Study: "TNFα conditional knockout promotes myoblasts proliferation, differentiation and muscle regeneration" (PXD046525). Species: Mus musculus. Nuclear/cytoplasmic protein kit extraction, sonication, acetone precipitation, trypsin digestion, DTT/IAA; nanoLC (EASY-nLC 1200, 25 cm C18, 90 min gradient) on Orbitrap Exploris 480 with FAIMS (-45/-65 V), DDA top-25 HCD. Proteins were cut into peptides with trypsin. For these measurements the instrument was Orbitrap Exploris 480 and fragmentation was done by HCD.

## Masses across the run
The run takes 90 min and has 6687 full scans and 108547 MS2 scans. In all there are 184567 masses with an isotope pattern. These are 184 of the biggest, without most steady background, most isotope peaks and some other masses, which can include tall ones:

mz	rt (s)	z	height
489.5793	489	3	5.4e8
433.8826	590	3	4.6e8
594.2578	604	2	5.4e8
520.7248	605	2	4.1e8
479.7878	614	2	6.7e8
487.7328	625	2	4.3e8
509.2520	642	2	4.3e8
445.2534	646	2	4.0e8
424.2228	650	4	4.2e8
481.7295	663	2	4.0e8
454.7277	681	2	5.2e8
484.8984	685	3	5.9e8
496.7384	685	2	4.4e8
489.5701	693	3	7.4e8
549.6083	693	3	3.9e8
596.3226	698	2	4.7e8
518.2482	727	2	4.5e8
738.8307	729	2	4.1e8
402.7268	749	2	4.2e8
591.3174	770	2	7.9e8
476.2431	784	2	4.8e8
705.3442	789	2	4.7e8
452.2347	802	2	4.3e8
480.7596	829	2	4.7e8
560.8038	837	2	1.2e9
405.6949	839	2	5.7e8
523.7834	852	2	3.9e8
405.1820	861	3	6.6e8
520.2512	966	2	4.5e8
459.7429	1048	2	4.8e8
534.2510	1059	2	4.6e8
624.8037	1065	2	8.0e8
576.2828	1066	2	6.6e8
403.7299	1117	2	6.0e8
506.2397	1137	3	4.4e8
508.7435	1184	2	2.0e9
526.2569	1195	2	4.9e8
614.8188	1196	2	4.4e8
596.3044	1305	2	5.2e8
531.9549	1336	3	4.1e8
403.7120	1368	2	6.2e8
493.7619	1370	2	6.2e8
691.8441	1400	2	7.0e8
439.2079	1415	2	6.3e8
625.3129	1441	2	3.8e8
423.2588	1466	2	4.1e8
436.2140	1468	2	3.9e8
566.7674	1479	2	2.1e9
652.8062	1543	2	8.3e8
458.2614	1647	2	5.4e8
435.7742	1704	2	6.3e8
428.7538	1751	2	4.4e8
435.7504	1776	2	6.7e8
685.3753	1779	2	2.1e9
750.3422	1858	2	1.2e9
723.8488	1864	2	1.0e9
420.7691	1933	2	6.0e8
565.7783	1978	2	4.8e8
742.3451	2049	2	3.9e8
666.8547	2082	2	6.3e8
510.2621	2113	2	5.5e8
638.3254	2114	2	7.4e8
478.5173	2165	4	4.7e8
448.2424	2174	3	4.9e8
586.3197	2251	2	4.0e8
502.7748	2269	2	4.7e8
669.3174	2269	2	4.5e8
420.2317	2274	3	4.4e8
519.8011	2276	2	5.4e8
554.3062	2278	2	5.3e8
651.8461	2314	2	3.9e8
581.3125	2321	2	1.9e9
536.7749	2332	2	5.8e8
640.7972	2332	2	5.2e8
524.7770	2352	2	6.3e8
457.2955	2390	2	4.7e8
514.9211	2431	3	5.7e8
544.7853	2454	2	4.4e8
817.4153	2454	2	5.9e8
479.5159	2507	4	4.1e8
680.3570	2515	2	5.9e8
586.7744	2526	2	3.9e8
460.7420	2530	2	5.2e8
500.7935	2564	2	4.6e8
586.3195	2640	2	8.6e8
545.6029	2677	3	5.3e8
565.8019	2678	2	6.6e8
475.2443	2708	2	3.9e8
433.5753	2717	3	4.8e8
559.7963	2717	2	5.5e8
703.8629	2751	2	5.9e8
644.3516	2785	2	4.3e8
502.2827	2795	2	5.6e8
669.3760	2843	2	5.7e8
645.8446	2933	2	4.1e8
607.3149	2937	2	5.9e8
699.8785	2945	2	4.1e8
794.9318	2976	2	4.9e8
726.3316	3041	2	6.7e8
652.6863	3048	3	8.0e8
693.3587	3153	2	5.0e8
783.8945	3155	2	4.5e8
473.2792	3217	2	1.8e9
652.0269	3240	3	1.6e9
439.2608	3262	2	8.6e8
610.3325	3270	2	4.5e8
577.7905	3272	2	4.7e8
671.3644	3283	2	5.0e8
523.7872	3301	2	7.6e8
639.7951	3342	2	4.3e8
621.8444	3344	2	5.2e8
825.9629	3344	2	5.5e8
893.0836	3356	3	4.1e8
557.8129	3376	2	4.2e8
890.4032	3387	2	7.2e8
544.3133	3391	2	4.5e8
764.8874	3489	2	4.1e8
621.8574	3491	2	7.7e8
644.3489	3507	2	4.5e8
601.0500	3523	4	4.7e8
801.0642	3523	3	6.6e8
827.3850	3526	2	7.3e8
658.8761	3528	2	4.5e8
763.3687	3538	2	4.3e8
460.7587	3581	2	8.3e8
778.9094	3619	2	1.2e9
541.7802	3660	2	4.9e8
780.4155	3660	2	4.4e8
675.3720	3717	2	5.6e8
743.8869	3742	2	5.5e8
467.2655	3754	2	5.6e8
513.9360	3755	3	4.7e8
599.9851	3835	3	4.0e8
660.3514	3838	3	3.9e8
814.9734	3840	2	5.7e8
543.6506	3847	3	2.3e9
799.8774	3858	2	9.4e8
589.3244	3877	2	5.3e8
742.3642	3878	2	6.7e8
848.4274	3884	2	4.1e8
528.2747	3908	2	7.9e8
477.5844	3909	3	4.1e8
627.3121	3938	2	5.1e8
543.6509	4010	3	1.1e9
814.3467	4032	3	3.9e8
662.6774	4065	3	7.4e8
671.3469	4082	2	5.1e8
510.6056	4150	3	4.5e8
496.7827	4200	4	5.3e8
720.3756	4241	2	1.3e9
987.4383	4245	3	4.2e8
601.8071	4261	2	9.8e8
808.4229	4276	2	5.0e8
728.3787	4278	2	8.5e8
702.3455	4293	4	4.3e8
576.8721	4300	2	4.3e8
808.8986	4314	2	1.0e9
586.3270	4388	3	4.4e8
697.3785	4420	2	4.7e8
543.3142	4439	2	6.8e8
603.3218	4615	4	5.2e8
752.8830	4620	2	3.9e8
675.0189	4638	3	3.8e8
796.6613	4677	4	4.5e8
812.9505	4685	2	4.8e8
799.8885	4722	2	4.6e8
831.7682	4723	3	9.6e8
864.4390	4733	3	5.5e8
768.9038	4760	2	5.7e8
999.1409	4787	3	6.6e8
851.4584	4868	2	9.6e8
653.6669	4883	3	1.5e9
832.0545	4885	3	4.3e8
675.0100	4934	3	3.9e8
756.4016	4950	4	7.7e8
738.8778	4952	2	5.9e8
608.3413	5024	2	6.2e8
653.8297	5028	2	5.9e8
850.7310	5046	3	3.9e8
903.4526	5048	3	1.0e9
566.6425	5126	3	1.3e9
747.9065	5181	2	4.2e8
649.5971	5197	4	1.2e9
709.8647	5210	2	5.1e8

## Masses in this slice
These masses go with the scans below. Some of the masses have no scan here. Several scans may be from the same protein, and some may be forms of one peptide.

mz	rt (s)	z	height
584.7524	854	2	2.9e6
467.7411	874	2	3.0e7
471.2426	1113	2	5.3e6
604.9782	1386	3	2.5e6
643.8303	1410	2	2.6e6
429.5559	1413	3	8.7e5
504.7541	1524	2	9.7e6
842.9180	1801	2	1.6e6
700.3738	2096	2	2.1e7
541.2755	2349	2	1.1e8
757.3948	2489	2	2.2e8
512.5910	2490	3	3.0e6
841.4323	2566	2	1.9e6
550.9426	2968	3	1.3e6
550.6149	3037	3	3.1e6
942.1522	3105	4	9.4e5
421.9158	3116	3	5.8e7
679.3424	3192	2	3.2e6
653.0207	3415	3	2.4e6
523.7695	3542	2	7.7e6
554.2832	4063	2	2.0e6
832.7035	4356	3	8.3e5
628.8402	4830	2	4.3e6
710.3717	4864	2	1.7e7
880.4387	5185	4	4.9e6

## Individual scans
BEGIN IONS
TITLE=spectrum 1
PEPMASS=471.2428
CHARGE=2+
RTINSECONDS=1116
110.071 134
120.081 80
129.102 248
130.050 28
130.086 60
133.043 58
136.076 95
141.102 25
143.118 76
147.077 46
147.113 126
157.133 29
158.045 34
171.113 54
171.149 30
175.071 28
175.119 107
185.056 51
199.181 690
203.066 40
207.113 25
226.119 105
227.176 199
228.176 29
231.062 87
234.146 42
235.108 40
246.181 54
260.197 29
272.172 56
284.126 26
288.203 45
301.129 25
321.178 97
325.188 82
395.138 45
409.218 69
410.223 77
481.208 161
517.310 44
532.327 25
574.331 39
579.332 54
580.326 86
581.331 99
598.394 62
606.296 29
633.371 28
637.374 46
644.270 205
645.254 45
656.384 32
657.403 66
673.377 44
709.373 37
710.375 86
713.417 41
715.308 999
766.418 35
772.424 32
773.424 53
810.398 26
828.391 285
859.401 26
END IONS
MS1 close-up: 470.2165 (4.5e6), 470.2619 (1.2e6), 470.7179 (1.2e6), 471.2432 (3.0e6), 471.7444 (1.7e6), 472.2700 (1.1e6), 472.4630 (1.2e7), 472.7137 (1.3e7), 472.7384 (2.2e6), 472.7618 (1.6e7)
Top candidate: LLAYC[+57.0215]SSK
Chance of being right: 99%
Competing matches: none
Source protein: Estradiol 17-beta-dehydrogenase 11 (Hsd17b11, Q9EQ06)
Interpreted peaks: y6 715.308 | a2 199.181 | y7 828.391 | y1-H2O 129.102 | y5 644.270 | b2 227.176 | y4 481.208 | y1 147.113 | y3 321.178 | immonium Y 136.076 | y1-NH3 130.086 | immonium C(cam) 133.043 | internal-SS-CO 147.077 | internal-AYC[+57.0215] 395.138 | y2 234.146 | internal-AY 235.108 | internal-SS 175.071 | internal-AY-CO 207.113

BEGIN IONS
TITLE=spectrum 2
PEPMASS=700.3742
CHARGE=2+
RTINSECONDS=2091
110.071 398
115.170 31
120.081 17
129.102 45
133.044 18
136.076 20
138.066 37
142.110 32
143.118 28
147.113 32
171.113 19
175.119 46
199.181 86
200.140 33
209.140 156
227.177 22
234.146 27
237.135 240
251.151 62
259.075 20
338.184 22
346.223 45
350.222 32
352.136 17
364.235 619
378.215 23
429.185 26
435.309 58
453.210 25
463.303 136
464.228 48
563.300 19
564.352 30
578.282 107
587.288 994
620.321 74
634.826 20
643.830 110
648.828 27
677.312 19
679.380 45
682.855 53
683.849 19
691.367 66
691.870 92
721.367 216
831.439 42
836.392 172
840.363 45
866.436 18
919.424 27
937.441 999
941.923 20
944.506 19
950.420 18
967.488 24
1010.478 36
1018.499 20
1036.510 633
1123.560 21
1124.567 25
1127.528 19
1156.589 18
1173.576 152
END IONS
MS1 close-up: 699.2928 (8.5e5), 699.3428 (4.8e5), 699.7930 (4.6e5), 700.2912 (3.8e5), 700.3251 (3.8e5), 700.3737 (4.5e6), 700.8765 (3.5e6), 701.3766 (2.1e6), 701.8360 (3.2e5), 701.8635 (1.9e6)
Top candidate: LLHVTDTGVGMTR
Chance of being right: 99%
Competing matches: none
Source protein: Endoplasmin (Hsp90b1, P08113)
Interpreted peaks: y9 937.441 | y11 2+ 587.288 | y10 1036.510 | b3 364.235 | immonium H 110.071 | internal-HV 237.135 | y7 721.367 | y8 836.392 | internal-HV-CO 209.140 | y11 1173.576 | b4 463.303 | y12 2+ 643.830 | y11-H2O 2+ 578.282 | precursor-H2O 2+ M+1 691.870 | a2 199.181 | y6 620.321 | precursor-H2O 2+ 691.367 | internal-LH 251.151 | a4 435.309 | y4 464.228 | y1 175.119 | b3-H2O 346.223 | b6 679.380 | internal-LHV 350.222 | b5 564.352 | y9-H2O 919.424 | internal-HVTD 453.210 | b11 1124.567 | internal-HVT 338.184 | b2 227.177 | y12-H2O 2+ 634.826 | y10-H2O 1018.499 | y5 563.300

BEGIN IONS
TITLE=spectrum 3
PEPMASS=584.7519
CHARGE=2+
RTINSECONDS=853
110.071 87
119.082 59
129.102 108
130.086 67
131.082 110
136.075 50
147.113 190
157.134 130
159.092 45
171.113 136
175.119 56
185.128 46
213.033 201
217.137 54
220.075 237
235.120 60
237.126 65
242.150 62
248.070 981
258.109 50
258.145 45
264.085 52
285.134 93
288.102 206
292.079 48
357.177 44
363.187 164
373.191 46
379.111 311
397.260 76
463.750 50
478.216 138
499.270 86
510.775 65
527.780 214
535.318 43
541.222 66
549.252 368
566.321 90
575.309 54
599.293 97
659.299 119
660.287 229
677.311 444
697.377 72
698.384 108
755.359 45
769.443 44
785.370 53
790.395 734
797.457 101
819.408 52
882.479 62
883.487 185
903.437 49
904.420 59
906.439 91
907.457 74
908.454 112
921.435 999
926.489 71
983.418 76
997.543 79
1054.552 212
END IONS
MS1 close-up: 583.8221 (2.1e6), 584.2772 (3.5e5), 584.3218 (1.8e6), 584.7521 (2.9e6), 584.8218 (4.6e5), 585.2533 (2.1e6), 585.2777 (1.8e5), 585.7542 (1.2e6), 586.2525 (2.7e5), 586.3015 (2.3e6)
Top candidate: SC[+57.0215]MLQADSEK
Chance of being right: 99%
Competing matches: none
Source protein: Arf-GAP with coiled-coil, ANK repeat and PH domain-containing protein 2 (Acap2, Q6ZQK5)
Interpreted peaks: y8 921.435 | b2 248.070 | y7 790.395 | y6 677.311 | y5 549.252 | b3 379.111 | a2 220.075 | y6-NH3 660.287 | y1 147.113 | y3 363.187 | y4 478.216 | y6-H2O 659.299 | y1-H2O 129.102 | y1-NH3 130.086 | internal-LQ 242.150 | internal-C[+57.0215]M-CO 264.085 | internal-C[+57.0215]M 292.079 | internal-MLQ 373.191 | y2-H2O 258.145

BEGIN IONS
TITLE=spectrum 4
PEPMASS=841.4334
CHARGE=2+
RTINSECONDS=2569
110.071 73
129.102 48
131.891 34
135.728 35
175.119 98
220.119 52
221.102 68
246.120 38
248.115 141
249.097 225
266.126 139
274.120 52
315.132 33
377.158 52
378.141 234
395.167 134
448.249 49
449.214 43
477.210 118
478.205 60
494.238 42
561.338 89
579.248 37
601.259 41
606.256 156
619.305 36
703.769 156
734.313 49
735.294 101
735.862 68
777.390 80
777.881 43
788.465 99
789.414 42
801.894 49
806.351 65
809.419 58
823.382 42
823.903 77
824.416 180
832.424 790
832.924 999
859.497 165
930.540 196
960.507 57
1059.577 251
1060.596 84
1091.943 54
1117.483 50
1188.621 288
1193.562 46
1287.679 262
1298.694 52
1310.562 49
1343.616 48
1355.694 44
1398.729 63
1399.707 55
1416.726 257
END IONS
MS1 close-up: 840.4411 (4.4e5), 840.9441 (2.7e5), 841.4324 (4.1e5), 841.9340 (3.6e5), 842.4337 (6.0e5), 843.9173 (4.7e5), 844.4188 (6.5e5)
Top candidate: QHEVEEAANILTATR
Chance of being right: 99%
Competing matches: none
Source protein: Arf-GAP with coiled-coil, ANK repeat and PH domain-containing protein 2 (Acap2, Q6ZQK5)
Interpreted peaks: precursor-NH3 2+ 832.924 | precursor-H2O 2+ 832.424 | y11 1188.621 | y12 1287.679 | y13 1416.726 | y10 1059.577 | b3-NH3 378.141 | b2-NH3 249.097 | y9 930.540 | y8 859.497 | b5-NH3 606.256 | b2-H2O 248.115 | b2 266.126 | b3 395.167 | b4-NH3 477.210 | b6-NH3 735.294 | y7 788.465 | y1 175.119 | y5 561.338 | y14 2+ 777.390 | immonium H 110.071 | y13-H2O 1398.729 | y13-NH3 1399.707 | b3-H2O 377.158 | y4 448.249 | b6-H2O 734.313 | b4 494.238

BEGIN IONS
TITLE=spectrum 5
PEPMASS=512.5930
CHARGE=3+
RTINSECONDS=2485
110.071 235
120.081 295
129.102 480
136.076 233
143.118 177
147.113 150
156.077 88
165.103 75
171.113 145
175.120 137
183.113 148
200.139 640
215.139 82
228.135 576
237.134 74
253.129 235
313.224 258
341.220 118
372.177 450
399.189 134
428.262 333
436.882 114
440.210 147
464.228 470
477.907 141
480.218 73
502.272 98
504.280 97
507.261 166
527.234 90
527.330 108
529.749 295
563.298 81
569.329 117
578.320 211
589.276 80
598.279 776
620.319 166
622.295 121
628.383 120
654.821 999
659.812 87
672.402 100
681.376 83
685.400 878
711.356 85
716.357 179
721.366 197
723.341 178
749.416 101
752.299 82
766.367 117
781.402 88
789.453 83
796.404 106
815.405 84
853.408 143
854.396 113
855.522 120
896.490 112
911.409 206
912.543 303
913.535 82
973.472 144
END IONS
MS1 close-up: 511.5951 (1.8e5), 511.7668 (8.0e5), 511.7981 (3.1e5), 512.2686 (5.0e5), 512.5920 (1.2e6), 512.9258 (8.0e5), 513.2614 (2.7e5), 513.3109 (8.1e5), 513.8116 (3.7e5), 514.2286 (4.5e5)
Relative to scan 2, this peptide measures about 136.02 Da heavier. Recurring here: scan 2's y1, y4, y5, y6 and y7. Moved by the same mass: that scan's b6 to 815.405 (b7 here).
Top candidate: NLLHVTDTGVGMTR with a sodium ion in place of a proton (+21.982 Da); the site is not settled
Chance of being right: 90%
Competing matches: none
Source protein: Endoplasmin (Hsp90b1, P08113)
Interpreted peaks: y12 2+ 654.821 | y11 2+ 598.279 | a2 200.139 | b2 228.135 | y4 464.228 | y10 2+ 529.749 | a3 313.224 | immonium H 110.071 | y7 721.366 | y6 620.319 | b9 973.472 | y1 175.120 | y11 3+ 399.189 | b12-NH3 2+ 622.295 | b3 341.220 | y12 3+ 436.882 | y13 2+ 711.356 | b7 815.405 | y5 563.298 | y11-H2O 2+ 589.276 | internal-HV 237.134 | y9 2+ 480.218

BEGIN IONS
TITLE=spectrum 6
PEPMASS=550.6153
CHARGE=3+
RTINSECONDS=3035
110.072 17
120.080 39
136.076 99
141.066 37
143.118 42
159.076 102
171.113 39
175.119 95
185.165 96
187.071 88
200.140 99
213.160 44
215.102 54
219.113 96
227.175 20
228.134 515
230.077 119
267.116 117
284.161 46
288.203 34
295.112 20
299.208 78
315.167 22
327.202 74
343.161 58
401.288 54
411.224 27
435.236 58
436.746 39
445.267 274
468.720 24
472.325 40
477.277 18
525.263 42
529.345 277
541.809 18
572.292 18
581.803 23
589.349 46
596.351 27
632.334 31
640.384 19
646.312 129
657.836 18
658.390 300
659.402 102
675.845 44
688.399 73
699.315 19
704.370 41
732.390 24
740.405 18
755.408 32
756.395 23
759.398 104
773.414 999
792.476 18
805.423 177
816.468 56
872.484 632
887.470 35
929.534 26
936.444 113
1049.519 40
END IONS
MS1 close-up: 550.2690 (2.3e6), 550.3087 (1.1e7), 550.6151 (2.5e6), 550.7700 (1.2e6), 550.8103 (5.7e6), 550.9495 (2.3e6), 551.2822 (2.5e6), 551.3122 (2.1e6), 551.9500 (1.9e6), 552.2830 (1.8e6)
Top candidate: GELSTLLYNSHPYR
Chance of being right: 90%
Competing matches: none
Source protein: GPI-anchor transamidase component PIGT (Pigt, Q8BXQ2)
Interpreted peaks: y7 936.444 | a2 159.076 | immonium Y 136.076 | y1 175.119 | b2 187.071 | y3 435.236 | y11 2+ 675.845 | y8 2+ 525.263 | y8 1049.519 | y10 2+ 632.334 | y7 2+ 468.720 | y12 2+ 732.390 | y9 2+ 581.803 | y4 572.292 | immonium H 110.072
Apparently also in the isolation window: GGIVDEGALLR, 2+, precursor 550.31. Ions: b3 228.134 | y2 288.203 | b4 327.202 | y3 401.288 | y4 472.325 | y5 529.345 | y6 658.390 | y7 773.414 | y8 872.484

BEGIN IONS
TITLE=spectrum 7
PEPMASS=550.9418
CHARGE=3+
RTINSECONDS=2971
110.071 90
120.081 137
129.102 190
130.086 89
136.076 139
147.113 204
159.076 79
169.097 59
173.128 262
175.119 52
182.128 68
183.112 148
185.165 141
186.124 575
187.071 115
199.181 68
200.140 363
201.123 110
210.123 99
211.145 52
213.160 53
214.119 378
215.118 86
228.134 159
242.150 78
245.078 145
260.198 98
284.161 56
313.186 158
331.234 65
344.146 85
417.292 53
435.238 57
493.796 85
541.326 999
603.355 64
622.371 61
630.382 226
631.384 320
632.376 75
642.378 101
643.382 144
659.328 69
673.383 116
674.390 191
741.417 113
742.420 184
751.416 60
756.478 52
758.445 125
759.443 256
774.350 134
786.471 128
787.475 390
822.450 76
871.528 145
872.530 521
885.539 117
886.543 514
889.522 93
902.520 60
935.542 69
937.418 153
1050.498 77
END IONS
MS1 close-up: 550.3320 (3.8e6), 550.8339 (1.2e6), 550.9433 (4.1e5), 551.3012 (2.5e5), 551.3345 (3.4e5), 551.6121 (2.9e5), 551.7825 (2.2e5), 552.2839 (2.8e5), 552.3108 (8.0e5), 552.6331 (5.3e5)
Against scan 6, the neutral mass is about 0.98 Da heavier. The peaks in common include that scan's b2, y1 and y3. Moved by the same mass: scan 6's y7 to 937.418, y8 to 1050.498.
Top candidate: GELSTLLYN[+0.9840]SHPYR
Chance of being right: 80%
Competing matches: something unlisted (20%)
Source protein: GPI-anchor transamidase component PIGT (Pigt, Q8BXQ2), if the peptide is right
Interpreted peaks: y7 937.418 | immonium Y 136.076 | y6 774.350 | b2 187.071 | immonium H 110.071 | a2 159.076 | y8 1050.498 | y5 659.328 | y3 435.238 | y1 175.119

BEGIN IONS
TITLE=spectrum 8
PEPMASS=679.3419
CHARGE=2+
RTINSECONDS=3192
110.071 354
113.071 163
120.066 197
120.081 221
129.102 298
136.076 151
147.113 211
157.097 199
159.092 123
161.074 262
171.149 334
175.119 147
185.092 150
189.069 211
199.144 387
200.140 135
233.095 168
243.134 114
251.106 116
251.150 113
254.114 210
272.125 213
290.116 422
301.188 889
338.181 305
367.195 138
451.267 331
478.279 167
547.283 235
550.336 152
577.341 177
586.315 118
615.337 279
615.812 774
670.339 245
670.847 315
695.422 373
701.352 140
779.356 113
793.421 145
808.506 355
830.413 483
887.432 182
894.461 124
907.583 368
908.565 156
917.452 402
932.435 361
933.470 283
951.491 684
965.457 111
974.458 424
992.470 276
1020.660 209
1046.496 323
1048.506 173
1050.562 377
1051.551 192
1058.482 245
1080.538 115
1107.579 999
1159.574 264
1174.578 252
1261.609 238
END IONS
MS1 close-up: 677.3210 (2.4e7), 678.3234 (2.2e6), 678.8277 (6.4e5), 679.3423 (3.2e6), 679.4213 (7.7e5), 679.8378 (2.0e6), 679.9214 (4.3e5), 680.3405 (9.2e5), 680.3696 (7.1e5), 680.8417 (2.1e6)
Top candidate: NLLHVTDTGVGMT
Chance of being right: 99%
Competing matches: none
Source protein: Endoplasmin (Hsp90b1, P08113)
Interpreted peaks: b11 1107.579 | b9 951.491 | y3-H2O 290.116 | b10 1050.562 | immonium H 110.071 | internal-LHVT 451.267 | precursor-H2O 2+ M+1 670.847 | internal-HVT 338.181 | precursor-H2O 2+ 670.339 | y1 120.066 | b5 577.341 | y2-H2O 233.095 | b4 478.279 | b7 793.421 | a2 200.140 | b8 894.461 | y2 251.106

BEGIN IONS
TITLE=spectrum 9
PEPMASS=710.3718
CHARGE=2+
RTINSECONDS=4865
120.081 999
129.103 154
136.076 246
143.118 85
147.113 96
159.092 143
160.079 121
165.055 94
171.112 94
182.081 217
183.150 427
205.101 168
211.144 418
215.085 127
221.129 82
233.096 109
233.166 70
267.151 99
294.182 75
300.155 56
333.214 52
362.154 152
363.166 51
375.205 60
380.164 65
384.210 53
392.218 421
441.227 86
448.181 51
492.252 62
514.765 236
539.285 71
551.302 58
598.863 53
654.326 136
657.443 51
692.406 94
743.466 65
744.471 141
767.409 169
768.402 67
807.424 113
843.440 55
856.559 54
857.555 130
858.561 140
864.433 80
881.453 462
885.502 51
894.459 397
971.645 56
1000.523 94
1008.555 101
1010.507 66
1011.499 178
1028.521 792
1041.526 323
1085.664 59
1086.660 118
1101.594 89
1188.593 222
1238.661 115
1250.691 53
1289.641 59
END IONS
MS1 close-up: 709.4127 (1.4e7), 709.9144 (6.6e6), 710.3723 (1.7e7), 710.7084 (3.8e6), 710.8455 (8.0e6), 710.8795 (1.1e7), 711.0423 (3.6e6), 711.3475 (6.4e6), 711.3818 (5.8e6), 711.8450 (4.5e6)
Top candidate: KYSQFINFPIY
Chance of being right: 99%
Competing matches: none
Source protein: Endoplasmin (Hsp90b1, P08113)
Interpreted peaks: immonium F 120.081 | b8 1028.521 | b7 881.453 | internal-PI-CO 183.150 | y3 392.218 | internal-PI 211.144 | immonium Y 136.076 | b8 2+ 514.765 | y1 182.081 | b8-NH3 1011.499 | b6 767.409 | b5 654.326 | b10 1238.661 | a8 1000.523 | b7 2+ 441.227 | b7-NH3 864.433 | y4 539.285 | b8-H2O 1010.507 | b6-H2O 2+ 375.205 | b6 2+ 384.210 | internal-SQF 363.166

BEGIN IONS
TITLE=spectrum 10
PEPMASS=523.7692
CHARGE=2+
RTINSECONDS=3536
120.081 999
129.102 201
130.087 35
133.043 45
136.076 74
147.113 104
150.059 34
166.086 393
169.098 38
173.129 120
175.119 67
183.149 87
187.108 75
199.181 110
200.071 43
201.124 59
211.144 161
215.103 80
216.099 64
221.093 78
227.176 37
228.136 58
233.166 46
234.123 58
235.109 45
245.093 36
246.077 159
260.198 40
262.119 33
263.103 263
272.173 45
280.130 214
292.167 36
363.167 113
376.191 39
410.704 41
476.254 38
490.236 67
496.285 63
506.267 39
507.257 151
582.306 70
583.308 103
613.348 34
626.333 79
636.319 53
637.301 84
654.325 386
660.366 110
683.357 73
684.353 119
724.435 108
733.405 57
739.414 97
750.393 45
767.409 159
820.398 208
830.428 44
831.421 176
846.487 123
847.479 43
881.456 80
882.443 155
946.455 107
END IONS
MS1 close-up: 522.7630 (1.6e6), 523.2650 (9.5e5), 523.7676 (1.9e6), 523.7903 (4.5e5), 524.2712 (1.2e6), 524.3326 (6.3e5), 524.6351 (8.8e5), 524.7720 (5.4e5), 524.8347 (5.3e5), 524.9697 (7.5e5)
Relative to scan 9, the neutral mass is about 373.21 Da lighter. Shared peaks include scan 9's b5, b6 and b7.
Top candidate: KYSQFINF
Chance of being right: 99%
Competing matches: none
Source protein: Endoplasmin (Hsp90b1, P08113)
Interpreted peaks: immonium F 120.081 | y1 166.086 | b5 654.325 | y2-NH3 263.103 | y2 280.130 | b6 767.409 | b4 507.257 | internal-SQF 363.167 | a6 739.414 | b5-NH3 637.301 | b7 881.456 | a5 626.333 | immonium Y 136.076 | b4-NH3 490.236 | internal-SQ 216.099 | internal-IN 228.136 | b5-H2O 636.319 | y3-NH3 376.191 | internal-SQFI 476.254 | b2 292.167 | y2-H2O 262.119

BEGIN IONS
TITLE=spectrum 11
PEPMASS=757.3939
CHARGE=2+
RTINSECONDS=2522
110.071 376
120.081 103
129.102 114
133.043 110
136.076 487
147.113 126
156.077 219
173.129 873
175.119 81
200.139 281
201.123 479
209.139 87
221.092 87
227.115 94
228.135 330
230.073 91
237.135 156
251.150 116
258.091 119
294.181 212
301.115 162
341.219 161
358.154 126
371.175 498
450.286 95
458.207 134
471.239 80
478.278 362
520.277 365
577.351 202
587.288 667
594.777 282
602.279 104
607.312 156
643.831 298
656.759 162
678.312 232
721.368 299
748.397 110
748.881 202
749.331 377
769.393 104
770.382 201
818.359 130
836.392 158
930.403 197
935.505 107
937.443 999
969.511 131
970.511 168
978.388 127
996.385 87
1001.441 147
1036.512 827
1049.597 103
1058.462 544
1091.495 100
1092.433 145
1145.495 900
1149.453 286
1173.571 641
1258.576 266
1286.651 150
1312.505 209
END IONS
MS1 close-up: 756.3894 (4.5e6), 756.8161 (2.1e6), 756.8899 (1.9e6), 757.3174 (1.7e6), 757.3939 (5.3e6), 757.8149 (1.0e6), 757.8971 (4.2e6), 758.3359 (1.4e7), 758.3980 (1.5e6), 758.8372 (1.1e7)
Against scan 5, this peptide measures about 21.98 Da lighter. Recurring here: that scan's b2, b3, y1 and y7. Shifted by that mass, divided by the ion's charge: that scan's y11 2+ to 587.288, y12 2+ to 643.831.
Top candidate: NLLHVTDTGVGMTR
Chance of being right: 99%
Competing matches: none
Source protein: Endoplasmin (Hsp90b1, P08113)
Interpreted peaks: y9 937.443 | y10 1036.512 | y11 2+ 587.288 | y11 1173.571 | immonium H 110.071 | b4 478.278 | b2 228.135 | y7 721.368 | y12 2+ 643.831 | a2 200.139 | b5 577.351 | precursor-NH3 2+ 748.881 | b3 341.219 | y8 836.392 | y12 1286.651 | precursor-H2O 2+ 748.397 | a4 450.286 | y1 175.119
Apparently also in the isolation window: C[+57.0215]PLSGAC[+57.0215]YSPEFK, 2+, precursor 758.33. Ions: y1 147.113 | b2 258.091 | y2 294.181 | b3 371.175 | b4 458.207 | y4 520.277 | y5 607.312 | y7 930.403 | y8 1001.441 | y9 1058.462 | y10 1145.495 | y11 1258.576

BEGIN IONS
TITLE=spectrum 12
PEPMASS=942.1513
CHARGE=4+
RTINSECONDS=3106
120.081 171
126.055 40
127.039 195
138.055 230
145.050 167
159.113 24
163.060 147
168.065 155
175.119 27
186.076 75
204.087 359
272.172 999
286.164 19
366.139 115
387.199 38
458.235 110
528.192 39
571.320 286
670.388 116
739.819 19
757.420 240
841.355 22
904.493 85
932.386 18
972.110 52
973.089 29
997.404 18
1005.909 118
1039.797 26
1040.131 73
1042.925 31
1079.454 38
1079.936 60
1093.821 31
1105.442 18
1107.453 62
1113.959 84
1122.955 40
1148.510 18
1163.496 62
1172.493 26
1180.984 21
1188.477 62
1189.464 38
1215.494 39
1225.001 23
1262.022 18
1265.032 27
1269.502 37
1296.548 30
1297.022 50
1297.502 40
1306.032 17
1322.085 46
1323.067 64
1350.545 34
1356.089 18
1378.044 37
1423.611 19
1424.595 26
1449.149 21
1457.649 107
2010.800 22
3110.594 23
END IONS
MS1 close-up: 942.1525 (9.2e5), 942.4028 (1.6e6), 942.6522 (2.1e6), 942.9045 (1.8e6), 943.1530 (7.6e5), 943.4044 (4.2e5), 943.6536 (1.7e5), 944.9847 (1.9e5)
Top candidate: HNN[+1054.3700]DTQHIWESDSNEFSVIADPR
Chance of being right: 90%
Competing matches: none
Source protein: Endoplasmin (Hsp90b1, P08113)
Interpreted peaks: y2 272.172 | oxonium HexNAc 204.087 | y5 571.320 | y7 757.420 | oxonium HexNAc fragment 138.055 | immonium F 120.081 | oxonium HexNAc-2H2O 168.065 | y6 670.388 | oxonium HexHexNAc 366.139 | y4 458.235 | Y1 2+ 1457.649 | y8 904.493 | oxonium HexNAc-H2O 186.076 | Y2 3+ M+1 1040.131 | Y1 3+ 972.110 | oxonium Hex2HexNAc 528.192 | y3 387.199 | Y3 3+ 1093.821 | y1 175.119 | Y2 3+ 1039.797 | y5 2+ 286.164

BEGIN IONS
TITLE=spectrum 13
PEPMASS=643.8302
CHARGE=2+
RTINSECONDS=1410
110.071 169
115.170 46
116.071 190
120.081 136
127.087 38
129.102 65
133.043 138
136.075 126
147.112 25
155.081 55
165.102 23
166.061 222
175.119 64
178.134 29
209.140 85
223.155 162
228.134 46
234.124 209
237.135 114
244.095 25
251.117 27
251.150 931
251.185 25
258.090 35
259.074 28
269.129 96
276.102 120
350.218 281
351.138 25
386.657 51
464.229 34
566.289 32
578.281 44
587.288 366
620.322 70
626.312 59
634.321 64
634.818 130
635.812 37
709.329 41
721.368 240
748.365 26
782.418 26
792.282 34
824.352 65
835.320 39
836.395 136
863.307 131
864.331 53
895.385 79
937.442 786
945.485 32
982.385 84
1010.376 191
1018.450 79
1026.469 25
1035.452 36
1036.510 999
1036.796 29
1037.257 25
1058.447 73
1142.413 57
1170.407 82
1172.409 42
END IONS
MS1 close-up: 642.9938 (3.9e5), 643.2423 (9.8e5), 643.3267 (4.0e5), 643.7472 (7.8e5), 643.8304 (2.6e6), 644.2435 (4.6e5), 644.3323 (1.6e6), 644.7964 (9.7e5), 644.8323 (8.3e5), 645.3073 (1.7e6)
Compared with scan 2, this peptide measures about 113.09 Da lighter. Shared peaks include that scan's y1, y4, y6, y7, y8, y9, y10 and y11 2+. Shifted by that mass: scan 2's b3 to 251.150 (b2 here), b4 to 350.218 (b3 here), b6 to 566.289 (b5 here).
Top candidate: LHVTDTGVGMTR
Chance of being right: 99%
Competing matches: none
Source protein: Endoplasmin (Hsp90b1, P08113)
Interpreted peaks: y10 1036.510 | b2 251.150 | y9 937.442 | y11 2+ 587.288 | b3 350.218 | y7 721.368 | immonium H 110.071 | a2 223.155 | y8 836.395 | internal-HV 237.135 | internal-HV-CO 209.140 | y6 620.322 | y1 175.119 | y11-H2O 2+ 578.281 | y4 464.229 | b5 566.289

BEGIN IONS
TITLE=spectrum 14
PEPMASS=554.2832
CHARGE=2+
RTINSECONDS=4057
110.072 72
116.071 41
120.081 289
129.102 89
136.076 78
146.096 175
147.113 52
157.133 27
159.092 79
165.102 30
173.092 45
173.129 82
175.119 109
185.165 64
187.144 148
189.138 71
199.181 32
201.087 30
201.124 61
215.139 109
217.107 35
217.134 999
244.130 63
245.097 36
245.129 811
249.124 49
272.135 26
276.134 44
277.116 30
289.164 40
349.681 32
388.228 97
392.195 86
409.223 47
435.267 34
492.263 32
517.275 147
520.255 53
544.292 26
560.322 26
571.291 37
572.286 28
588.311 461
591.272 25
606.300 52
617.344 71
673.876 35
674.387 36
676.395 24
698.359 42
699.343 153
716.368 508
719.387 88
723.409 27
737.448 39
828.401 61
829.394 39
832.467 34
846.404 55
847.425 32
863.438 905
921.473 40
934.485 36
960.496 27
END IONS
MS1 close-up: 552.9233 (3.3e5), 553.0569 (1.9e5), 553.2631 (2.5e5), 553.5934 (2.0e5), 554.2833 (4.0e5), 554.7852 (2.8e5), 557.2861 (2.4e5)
Top candidate: [+26.0157]-FAFQAEVNR
Chance of being right: 85%
Competing matches: something unlisted (15%)
Source protein: Endoplasmin (Hsp90b1, P08113)
Interpreted peaks: a2 217.134 | y7 863.438 | b2 245.129 | y6 716.368 | y5 588.311 | immonium F 120.081 | a1 146.096 | y6-NH3 699.343 | y4 517.275 | y1 175.119 | y3 388.228 | b3 392.195 | y7-NH3 846.404 | b4 520.255 | internal-AE-CO 173.092 | internal-FQ 276.134 | y6-H2O 698.359 | y2 289.164 | y5-NH3 571.291 | y8 934.485 | a4 492.263 | y6-H2O 2+ 349.681 | internal-AE 201.087 | y2-NH3 272.135

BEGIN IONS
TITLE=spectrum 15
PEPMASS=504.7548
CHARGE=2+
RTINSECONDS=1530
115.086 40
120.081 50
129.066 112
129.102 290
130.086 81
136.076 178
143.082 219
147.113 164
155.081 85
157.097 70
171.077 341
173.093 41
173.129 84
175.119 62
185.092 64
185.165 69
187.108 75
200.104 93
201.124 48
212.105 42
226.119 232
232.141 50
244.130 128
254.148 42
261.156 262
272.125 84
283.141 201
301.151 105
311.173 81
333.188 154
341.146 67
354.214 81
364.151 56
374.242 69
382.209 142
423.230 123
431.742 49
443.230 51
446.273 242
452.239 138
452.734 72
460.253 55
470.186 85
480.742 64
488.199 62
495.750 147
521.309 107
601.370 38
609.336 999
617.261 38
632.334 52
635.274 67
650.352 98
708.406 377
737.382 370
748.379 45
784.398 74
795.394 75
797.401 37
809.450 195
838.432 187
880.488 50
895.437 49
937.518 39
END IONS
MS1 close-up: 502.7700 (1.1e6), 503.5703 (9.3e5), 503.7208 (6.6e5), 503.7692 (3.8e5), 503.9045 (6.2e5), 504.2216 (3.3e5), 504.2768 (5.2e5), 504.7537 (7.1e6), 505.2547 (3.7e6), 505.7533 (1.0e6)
Top candidate: [+26.0157]-SGTSEFLNK
Chance of being right: 85%
Competing matches: something unlisted (15%)
Source protein: Endoplasmin (Hsp90b1, P08113)
Interpreted peaks: y6 737.382 | b2 171.077 | y1-H2O 129.102 | y2 261.156 | a2 143.082 | y7 838.432 | y1 147.113 | precursor-H2O 2+ 495.750 | a3 244.130 | y4 521.309 | y5 650.352 | b5-H2O 470.186 | b3 272.125 | y1-NH3 130.086 | y3 374.242 | b4-H2O 341.146 | b6 635.274 | b5 488.199 | internal-SEF 364.151 | immonium F 120.081 | b6-H2O 617.261

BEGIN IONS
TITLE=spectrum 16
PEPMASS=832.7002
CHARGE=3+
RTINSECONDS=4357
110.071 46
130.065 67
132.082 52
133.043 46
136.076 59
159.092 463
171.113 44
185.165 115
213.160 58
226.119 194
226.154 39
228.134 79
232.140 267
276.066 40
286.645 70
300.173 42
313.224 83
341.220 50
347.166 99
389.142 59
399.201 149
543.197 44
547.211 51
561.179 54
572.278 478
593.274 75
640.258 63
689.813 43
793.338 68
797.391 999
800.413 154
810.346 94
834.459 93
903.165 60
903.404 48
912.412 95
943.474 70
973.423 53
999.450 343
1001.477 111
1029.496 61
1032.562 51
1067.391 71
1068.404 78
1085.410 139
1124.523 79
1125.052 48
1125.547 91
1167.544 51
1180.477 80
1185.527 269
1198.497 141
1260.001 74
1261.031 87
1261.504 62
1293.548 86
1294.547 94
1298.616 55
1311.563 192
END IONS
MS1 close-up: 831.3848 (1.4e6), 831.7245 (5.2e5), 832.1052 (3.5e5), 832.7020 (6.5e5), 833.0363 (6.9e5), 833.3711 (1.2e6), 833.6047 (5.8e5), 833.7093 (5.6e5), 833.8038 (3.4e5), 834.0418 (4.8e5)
Top candidate: QPPDSGPMC[+57.0215]DLLWSDPQPQN[+0.9840]GR
Chance of being right: 99%
Competing matches: none
Source protein: Serine/threonine-protein phosphatase 5 (Ppp5c, Q60676)
Interpreted peaks: y7 797.391 | y5 572.278 | immonium W 159.092 | y9 999.450 | y10 1185.527 | y2 232.140 | b2 226.119 | b12 1311.563 | y7 2+ 399.201 | b11 1198.497 | b10 1085.410 | y3 347.166 | y8 912.412 | b12-NH3 1294.547 | b8 810.346 | b12-H2O 1293.548 | b11-H2O 1180.477 | b10-H2O M+1 1068.404 | y10 2+ 593.274 | b10-H2O 1067.391 | y5 2+ 286.645 | y11 1298.616 | immonium C(cam) 133.043 | internal-LW 300.173 | internal-C[+57.0215]D 276.066

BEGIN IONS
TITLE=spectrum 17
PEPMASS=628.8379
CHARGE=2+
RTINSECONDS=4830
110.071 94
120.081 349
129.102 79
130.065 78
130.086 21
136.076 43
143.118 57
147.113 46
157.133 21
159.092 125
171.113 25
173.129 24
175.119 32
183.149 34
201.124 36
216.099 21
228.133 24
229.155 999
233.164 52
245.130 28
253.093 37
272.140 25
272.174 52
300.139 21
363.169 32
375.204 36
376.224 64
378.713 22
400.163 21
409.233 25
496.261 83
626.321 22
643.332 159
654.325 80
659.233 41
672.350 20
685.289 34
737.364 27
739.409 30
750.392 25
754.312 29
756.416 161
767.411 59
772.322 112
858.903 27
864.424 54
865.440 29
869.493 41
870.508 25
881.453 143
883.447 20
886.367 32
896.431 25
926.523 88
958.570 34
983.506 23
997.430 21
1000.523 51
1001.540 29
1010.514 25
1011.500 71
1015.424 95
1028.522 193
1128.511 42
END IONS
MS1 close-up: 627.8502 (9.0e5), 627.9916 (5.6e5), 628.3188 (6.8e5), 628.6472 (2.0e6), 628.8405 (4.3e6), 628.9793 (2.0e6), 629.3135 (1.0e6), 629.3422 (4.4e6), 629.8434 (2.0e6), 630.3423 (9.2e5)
Relative to scan 9, the neutral mass is about 163.07 Da lighter. Recurring here: scan 9's b5, b6, b7 and b8. Shifted by that mass: scan 9's y3 to 229.155 (y2 here), y4 to 376.224 (y3 here).
Top candidate: KYSQFINFPI
Chance of being right: 75%
Competing matches: something unlisted (25%)
Source protein: Endoplasmin (Hsp90b1, P08113), if the peptide is right
Interpreted peaks: y2 229.155 | immonium F 120.081 | b8 1028.522 | b7 881.453 | b5 654.325 | b8-NH3 1011.500 | y3 376.224 | b6 767.411 | b7-NH3 864.424 | a8 1000.523 | immonium Y 136.076 | b6-H2O 2+ 375.204 | internal-SQF 363.169 | internal-FP 245.130 | b8-H2O 1010.514 | internal-IN 228.133 | internal-SQ 216.099

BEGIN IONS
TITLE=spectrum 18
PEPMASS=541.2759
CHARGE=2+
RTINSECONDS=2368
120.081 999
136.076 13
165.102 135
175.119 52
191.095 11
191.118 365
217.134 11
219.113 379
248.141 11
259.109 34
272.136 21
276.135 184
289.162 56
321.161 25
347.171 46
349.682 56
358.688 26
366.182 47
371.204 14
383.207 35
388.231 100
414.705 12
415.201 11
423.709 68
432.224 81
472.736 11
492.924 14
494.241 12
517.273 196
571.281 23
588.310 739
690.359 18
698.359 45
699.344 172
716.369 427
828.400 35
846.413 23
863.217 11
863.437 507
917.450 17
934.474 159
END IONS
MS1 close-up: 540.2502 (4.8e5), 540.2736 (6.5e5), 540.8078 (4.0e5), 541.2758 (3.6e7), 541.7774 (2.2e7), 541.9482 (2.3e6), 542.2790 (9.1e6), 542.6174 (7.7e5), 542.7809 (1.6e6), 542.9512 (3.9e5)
Relative to scan 14, the neutral mass is about 26.01 Da lighter. Recurring here: that scan's y1, y2, y3, y4, y5, y6, y7 and y8. Shifted by that mass: scan 14's b2 to 219.113, b3 to 366.182, b4 to 494.241.
Top candidate: FAFQAEVNR
Chance of being right: 99%
Competing matches: none
Source protein: Endoplasmin (Hsp90b1, P08113)
Interpreted peaks: immonium F 120.081 | y5 588.310 | y7 863.437 | y6 716.369 | b2 219.113 | a2 191.118 | y4 517.273 | internal-FQ 276.135 | y6-NH3 699.344 | y8 934.474 | y3 388.231 | y7 2+ 432.224 | y7-NH3 2+ 423.709 | y6-H2O 2+ 349.682 | y2 289.162 | y1 175.119 | b3 366.182 | internal-AFQ 347.171 | y6-H2O 698.359 | y6 2+ 358.688 | y7-NH3 846.413 | y5-NH3 571.281 | y2-NH3 272.136 | y8-NH3 917.450 | y3-NH3 371.204 | b4 494.241 | internal-FQ-CO 248.141

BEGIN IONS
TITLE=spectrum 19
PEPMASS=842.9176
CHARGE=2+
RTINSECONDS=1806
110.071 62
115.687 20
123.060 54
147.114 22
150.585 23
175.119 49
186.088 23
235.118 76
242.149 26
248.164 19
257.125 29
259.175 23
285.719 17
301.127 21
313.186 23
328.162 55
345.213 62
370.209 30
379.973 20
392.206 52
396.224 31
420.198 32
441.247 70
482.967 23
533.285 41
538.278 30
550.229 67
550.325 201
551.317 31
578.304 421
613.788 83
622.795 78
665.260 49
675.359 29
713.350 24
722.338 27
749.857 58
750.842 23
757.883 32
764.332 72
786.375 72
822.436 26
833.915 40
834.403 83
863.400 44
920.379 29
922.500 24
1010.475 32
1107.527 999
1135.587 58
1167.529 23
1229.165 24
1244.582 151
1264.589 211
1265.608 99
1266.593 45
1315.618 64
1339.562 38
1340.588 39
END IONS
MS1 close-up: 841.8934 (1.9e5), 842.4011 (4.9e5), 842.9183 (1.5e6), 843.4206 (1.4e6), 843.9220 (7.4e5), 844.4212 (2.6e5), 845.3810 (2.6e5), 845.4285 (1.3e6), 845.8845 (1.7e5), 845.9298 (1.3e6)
Top candidate: LGAQAHPFVVDC[+57.0215]SQR
Chance of being right: 99%
Competing matches: none
Source protein: Estradiol 17-beta-dehydrogenase 11 (Hsd17b11, Q9EQ06)
Interpreted peaks: y9 1107.527 | b6 578.304 | y10 1244.582 | y10-H2O 2+ 613.788 | precursor-NH3 2+ 834.403 | y10 2+ 622.795 | internal-HP 235.118 | y14 2+ 786.375 | y6 764.332 | b5 441.247 | y4 550.229 | y11 1315.618 | immonium H 110.071 | b11 1135.587 | internal-GAQA 328.162 | y1 175.119 | y5 665.260 | y7 863.400 | precursor-H2O 2+ 833.915 | y8 1010.475 | b4 370.209 | internal-GAQ 257.125 | b7 675.359 | y12 2+ 722.338 | b8 822.436 | b3 242.149 | y12-H2O 2+ 713.350

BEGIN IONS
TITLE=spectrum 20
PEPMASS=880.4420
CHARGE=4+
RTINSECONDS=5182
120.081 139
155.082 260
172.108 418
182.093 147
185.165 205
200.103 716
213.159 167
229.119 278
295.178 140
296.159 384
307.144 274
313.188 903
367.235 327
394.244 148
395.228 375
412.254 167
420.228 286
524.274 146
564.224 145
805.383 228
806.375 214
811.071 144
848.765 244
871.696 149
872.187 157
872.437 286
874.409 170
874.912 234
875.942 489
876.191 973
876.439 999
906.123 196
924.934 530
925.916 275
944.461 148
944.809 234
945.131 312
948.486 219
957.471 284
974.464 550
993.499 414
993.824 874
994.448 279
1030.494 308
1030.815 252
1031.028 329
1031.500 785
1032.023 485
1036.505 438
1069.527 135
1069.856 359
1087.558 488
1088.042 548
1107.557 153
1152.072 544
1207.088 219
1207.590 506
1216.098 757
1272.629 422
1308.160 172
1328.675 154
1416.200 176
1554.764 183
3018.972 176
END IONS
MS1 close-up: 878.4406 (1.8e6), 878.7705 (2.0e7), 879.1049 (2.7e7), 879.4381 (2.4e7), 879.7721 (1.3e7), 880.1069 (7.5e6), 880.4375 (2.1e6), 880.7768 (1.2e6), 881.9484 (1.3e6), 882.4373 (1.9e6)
Top candidate: QALVEFDTAIQEILVTHWHSDHSGGIVDIC[+57.0215]K
Chance of being right: 99%
Competing matches: none
Source protein: Endoribonuclease LACTB2 (Lactb2, Q99KR3)
Interpreted peaks: precursor-NH3 4+ M+1 876.439 | precursor-NH3 4+ 876.191 | b3 313.188 | y21 2+ 1216.098 | b2 200.103 | y17 2+ 974.464 | y20 2+ 1152.072 | y16 2+ 924.934 | y21-NH3 2+ 1207.590 | precursor-H2O 4+ 875.942 | y19 2+ 1087.558 | y27 3+ 1036.505 | y22 2+ 1272.629 | a2 172.108 | y26 3+ 993.499 | b3-NH3 296.159 | b4-NH3 395.228 | y28 3+ M+1 1069.856 | y3 420.228 | y23 3+ 872.437 | b9-H2O 957.471 | internal-VE 229.119 | y2 307.144 | y22 3+ 848.765 | y15 2+ M+1 874.912 | y21-H2O 2+ 1207.088 | y9 948.486 | internal-LV-CO 185.165 | y24 3+ 906.123 | y25 2+ 1416.200 | y23 2+ 1308.160 | y15 2+ 874.409 | b4 412.254 | internal-LV 213.159 | b4-H2O 394.244 | y25 3+ 944.461 | b2-H2O 182.093 | b5-NH3 524.274 | y21 3+ 811.071 | b3-H2O 295.178 | immonium F 120.081 | y28 3+ 1069.527

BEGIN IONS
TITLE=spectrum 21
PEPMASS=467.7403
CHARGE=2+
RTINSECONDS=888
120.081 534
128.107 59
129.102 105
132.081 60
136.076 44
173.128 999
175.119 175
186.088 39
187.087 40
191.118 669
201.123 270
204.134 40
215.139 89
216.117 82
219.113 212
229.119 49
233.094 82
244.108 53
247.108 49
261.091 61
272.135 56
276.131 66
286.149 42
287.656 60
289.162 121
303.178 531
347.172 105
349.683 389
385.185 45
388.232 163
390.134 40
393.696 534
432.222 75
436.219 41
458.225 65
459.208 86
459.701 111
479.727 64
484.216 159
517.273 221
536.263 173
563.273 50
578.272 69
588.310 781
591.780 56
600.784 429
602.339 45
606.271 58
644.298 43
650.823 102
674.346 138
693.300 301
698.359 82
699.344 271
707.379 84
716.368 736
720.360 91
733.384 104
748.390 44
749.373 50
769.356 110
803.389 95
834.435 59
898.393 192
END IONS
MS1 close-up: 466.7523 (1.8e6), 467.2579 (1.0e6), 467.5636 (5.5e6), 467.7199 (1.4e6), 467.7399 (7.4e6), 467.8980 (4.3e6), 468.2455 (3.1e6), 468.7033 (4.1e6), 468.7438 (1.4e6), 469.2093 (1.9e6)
Relative to scan 18, this peptide measures about 147.07 Da lighter. Recurring here: scan 18's y1, y2, y3, y4, y5, y6 and y7 2+. Moved by the same mass: that scan's b3 to 219.113 (b2 here), b4 to 347.172 (b3 here).
Top candidate: AFQAEVNR
Chance of being right: 99%
Competing matches: none
Source protein: Endoplasmin (Hsp90b1, P08113)
Interpreted peaks: y5 588.310 | y6 716.368 | a2 191.118 | immonium F 120.081 | y6-H2O 2+ 349.683 | y6-NH3 699.344 | internal-EV-CO 201.123 | y4 517.273 | b2 219.113 | y1 175.119 | y3 388.232 | y2 289.162 | b3 347.172 | y6-H2O 698.359 | y7 2+ 432.222 | y2-NH3 272.135 | internal-EV 229.119 | y5-NH3 2+ 286.149

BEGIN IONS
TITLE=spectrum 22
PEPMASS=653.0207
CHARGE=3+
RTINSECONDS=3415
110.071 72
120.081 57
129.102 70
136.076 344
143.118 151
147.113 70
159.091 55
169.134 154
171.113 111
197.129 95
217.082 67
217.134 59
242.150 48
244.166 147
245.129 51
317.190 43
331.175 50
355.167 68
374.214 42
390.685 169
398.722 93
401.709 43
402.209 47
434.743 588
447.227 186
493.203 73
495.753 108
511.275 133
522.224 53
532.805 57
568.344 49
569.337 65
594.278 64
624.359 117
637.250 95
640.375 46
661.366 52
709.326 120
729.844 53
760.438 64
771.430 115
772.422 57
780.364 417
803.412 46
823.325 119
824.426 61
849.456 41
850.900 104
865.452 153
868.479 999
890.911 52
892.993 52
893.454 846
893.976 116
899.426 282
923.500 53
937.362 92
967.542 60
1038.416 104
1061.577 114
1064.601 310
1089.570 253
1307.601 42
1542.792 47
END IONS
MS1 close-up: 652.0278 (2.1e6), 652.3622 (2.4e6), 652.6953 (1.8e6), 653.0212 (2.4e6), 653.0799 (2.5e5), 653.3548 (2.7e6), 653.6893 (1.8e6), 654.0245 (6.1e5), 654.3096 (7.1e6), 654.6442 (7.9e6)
Top candidate: RPPDNEALPVPFLHAQR
Chance of being right: 99%
Competing matches: none
Source protein: GPI-anchor transamidase component PIGT (Pigt, Q8BXQ2)
Interpreted peaks: y7 868.479 | b8 893.454 | y7 2+ 434.743 | b7 780.364 | y9 1064.601 | b10 1089.570 | b8 2+ 447.227 | b7 2+ 390.685 | internal-PV-CO 169.134 | a8 865.452 | y4 511.275 | b6 709.326 | y5 624.359 | y6 771.430 | a10 1061.577 | b9 2+ 495.753 | internal-PV 197.129 | immonium H 110.071 | b6 2+ 355.167 | y8 967.542 | internal-PF-CO 217.134 | y9 2+ 532.805 | immonium F 120.081 | internal-PF 245.129 | y3 374.214

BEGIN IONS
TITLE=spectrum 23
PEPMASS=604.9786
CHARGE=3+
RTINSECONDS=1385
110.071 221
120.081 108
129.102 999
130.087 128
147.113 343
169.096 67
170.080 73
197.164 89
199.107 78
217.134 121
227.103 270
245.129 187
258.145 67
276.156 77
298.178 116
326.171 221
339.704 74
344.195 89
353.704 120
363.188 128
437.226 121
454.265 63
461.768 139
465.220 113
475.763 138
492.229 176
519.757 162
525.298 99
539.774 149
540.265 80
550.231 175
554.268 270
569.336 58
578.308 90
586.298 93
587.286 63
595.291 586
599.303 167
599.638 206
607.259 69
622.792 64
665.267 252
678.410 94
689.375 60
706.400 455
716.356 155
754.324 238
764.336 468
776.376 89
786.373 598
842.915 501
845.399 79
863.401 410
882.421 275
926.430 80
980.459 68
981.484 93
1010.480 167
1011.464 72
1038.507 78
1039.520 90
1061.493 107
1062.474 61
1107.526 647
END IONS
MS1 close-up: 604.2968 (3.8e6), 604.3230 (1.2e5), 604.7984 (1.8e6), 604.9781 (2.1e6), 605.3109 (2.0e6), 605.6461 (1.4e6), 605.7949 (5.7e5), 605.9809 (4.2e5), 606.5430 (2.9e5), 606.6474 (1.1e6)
Against scan 19, the neutral mass is about 128.09 Da heavier. Recurring here: that scan's y5, y6, y7, y8, y9, y10 2+ and y14 2+. Moved by the same mass: that scan's b5 to 569.336 (b6 here), b6 to 706.400 (b7 here).
Top candidate: KLGAQAHPFVVDC[+57.0215]SQR
Chance of being right: 99%
Competing matches: none
Source protein: Estradiol 17-beta-dehydrogenase 11 (Hsd17b11, Q9EQ06)
Interpreted peaks: y9 1107.526 | y14 2+ 786.373 | y15 2+ 842.915 | y6 764.336 | b7 706.400 | y7 863.401 | y9 2+ 554.268 | y5 665.267 | immonium H 110.071 | precursor-NH3 3+ M+1 599.638 | internal-PF 245.129 | y8 1010.480 | precursor-NH3 3+ 599.303 | b9 2+ 475.763 | internal-PF-CO 217.134 | b7 2+ 353.704 | immonium F 120.081 | b10 2+ 525.298 | internal-PFV 344.195 | y7-H2O 845.399 | y10 2+ 622.792 | b7-NH3 689.375 | b6 569.336

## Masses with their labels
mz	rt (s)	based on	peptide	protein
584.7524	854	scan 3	SC[+57.0215]MLQADSEK	Acap2
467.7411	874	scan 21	AFQAEVNR	Hsp90b1
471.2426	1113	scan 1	LLAYC[+57.0215]SSK	Hsd17b11
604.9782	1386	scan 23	KLGAQAHPFVVDC[+57.0215]SQR	Hsd17b11
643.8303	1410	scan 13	LHVTDTGVGMTR	Hsp90b1
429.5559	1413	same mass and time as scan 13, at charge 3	LHVTDTGVGMTR	Hsp90b1
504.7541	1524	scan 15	[+26.0157]-SGTSEFLNK	Hsp90b1
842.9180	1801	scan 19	LGAQAHPFVVDC[+57.0215]SQR	Hsd17b11
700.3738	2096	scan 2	LLHVTDTGVGMTR	Hsp90b1
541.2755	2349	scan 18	FAFQAEVNR	Hsp90b1
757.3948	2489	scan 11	NLLHVTDTGVGMTR	Hsp90b1
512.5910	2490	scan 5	NLLHVTDTGVGMTR with a sodium ion in place of a proton (+21.982 Da) (unlocalised)	Hsp90b1
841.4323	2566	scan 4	QHEVEEAANILTATR	Acap2
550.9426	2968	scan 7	GELSTLLYN[+0.9840]SHPYR (uncertain)	Pigt, if the peptide is right
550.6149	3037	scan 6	GELSTLLYNSHPYR	Pigt
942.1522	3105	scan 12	HNN[+1054.3700]DTQHIWESDSNEFSVIADPR	Hsp90b1
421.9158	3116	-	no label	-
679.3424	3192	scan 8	NLLHVTDTGVGMT	Hsp90b1
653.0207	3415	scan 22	RPPDNEALPVPFLHAQR	Pigt
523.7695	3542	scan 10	KYSQFINF	Hsp90b1
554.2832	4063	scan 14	[+26.0157]-FAFQAEVNR	Hsp90b1
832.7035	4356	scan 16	QPPDSGPMC[+57.0215]DLLWSDPQPQN[+0.9840]GR	Ppp5c
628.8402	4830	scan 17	KYSQFINFPI (uncertain)	Hsp90b1, if the peptide is right
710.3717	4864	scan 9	KYSQFINFPIY	Hsp90b1
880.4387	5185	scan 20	QALVEFDTAIQEILVTHWHSDHSGGIVDIC[+57.0215]K	Lactb2

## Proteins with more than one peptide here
- Scans 1, 19 and 23: 3 peptides of Estradiol 17-beta-dehydrogenase 11 (Hsd17b11, Q9EQ06). These scans cover residues 82-97 and 182-189 of its 298 residues.
- Scans 2, 5, 8, 9, 10, 11, 12, 13, 14, 15, 18 and 21: 10 peptides of Endoplasmin (Hsp90b1, P08113). These scans cover residues 76-84, 143-156, 169-177, 215-237 and 270-280 of its 802 residues. Scan 17 may belong here too.
- Scans 3 and 4: 2 peptides of Arf-GAP with coiled-coil, ANK repeat and PH domain-containing protein 2 (Acap2, Q6ZQK5). These scans cover residues 149-163 and 338-347 of its 770 residues.
- Scans 6 and 22: 2 peptides of GPI-anchor transamidase component PIGT (Pigt, Q8BXQ2). These scans cover residues 344-360 and 370-383 of its 582 residues. Scan 7 may belong here too.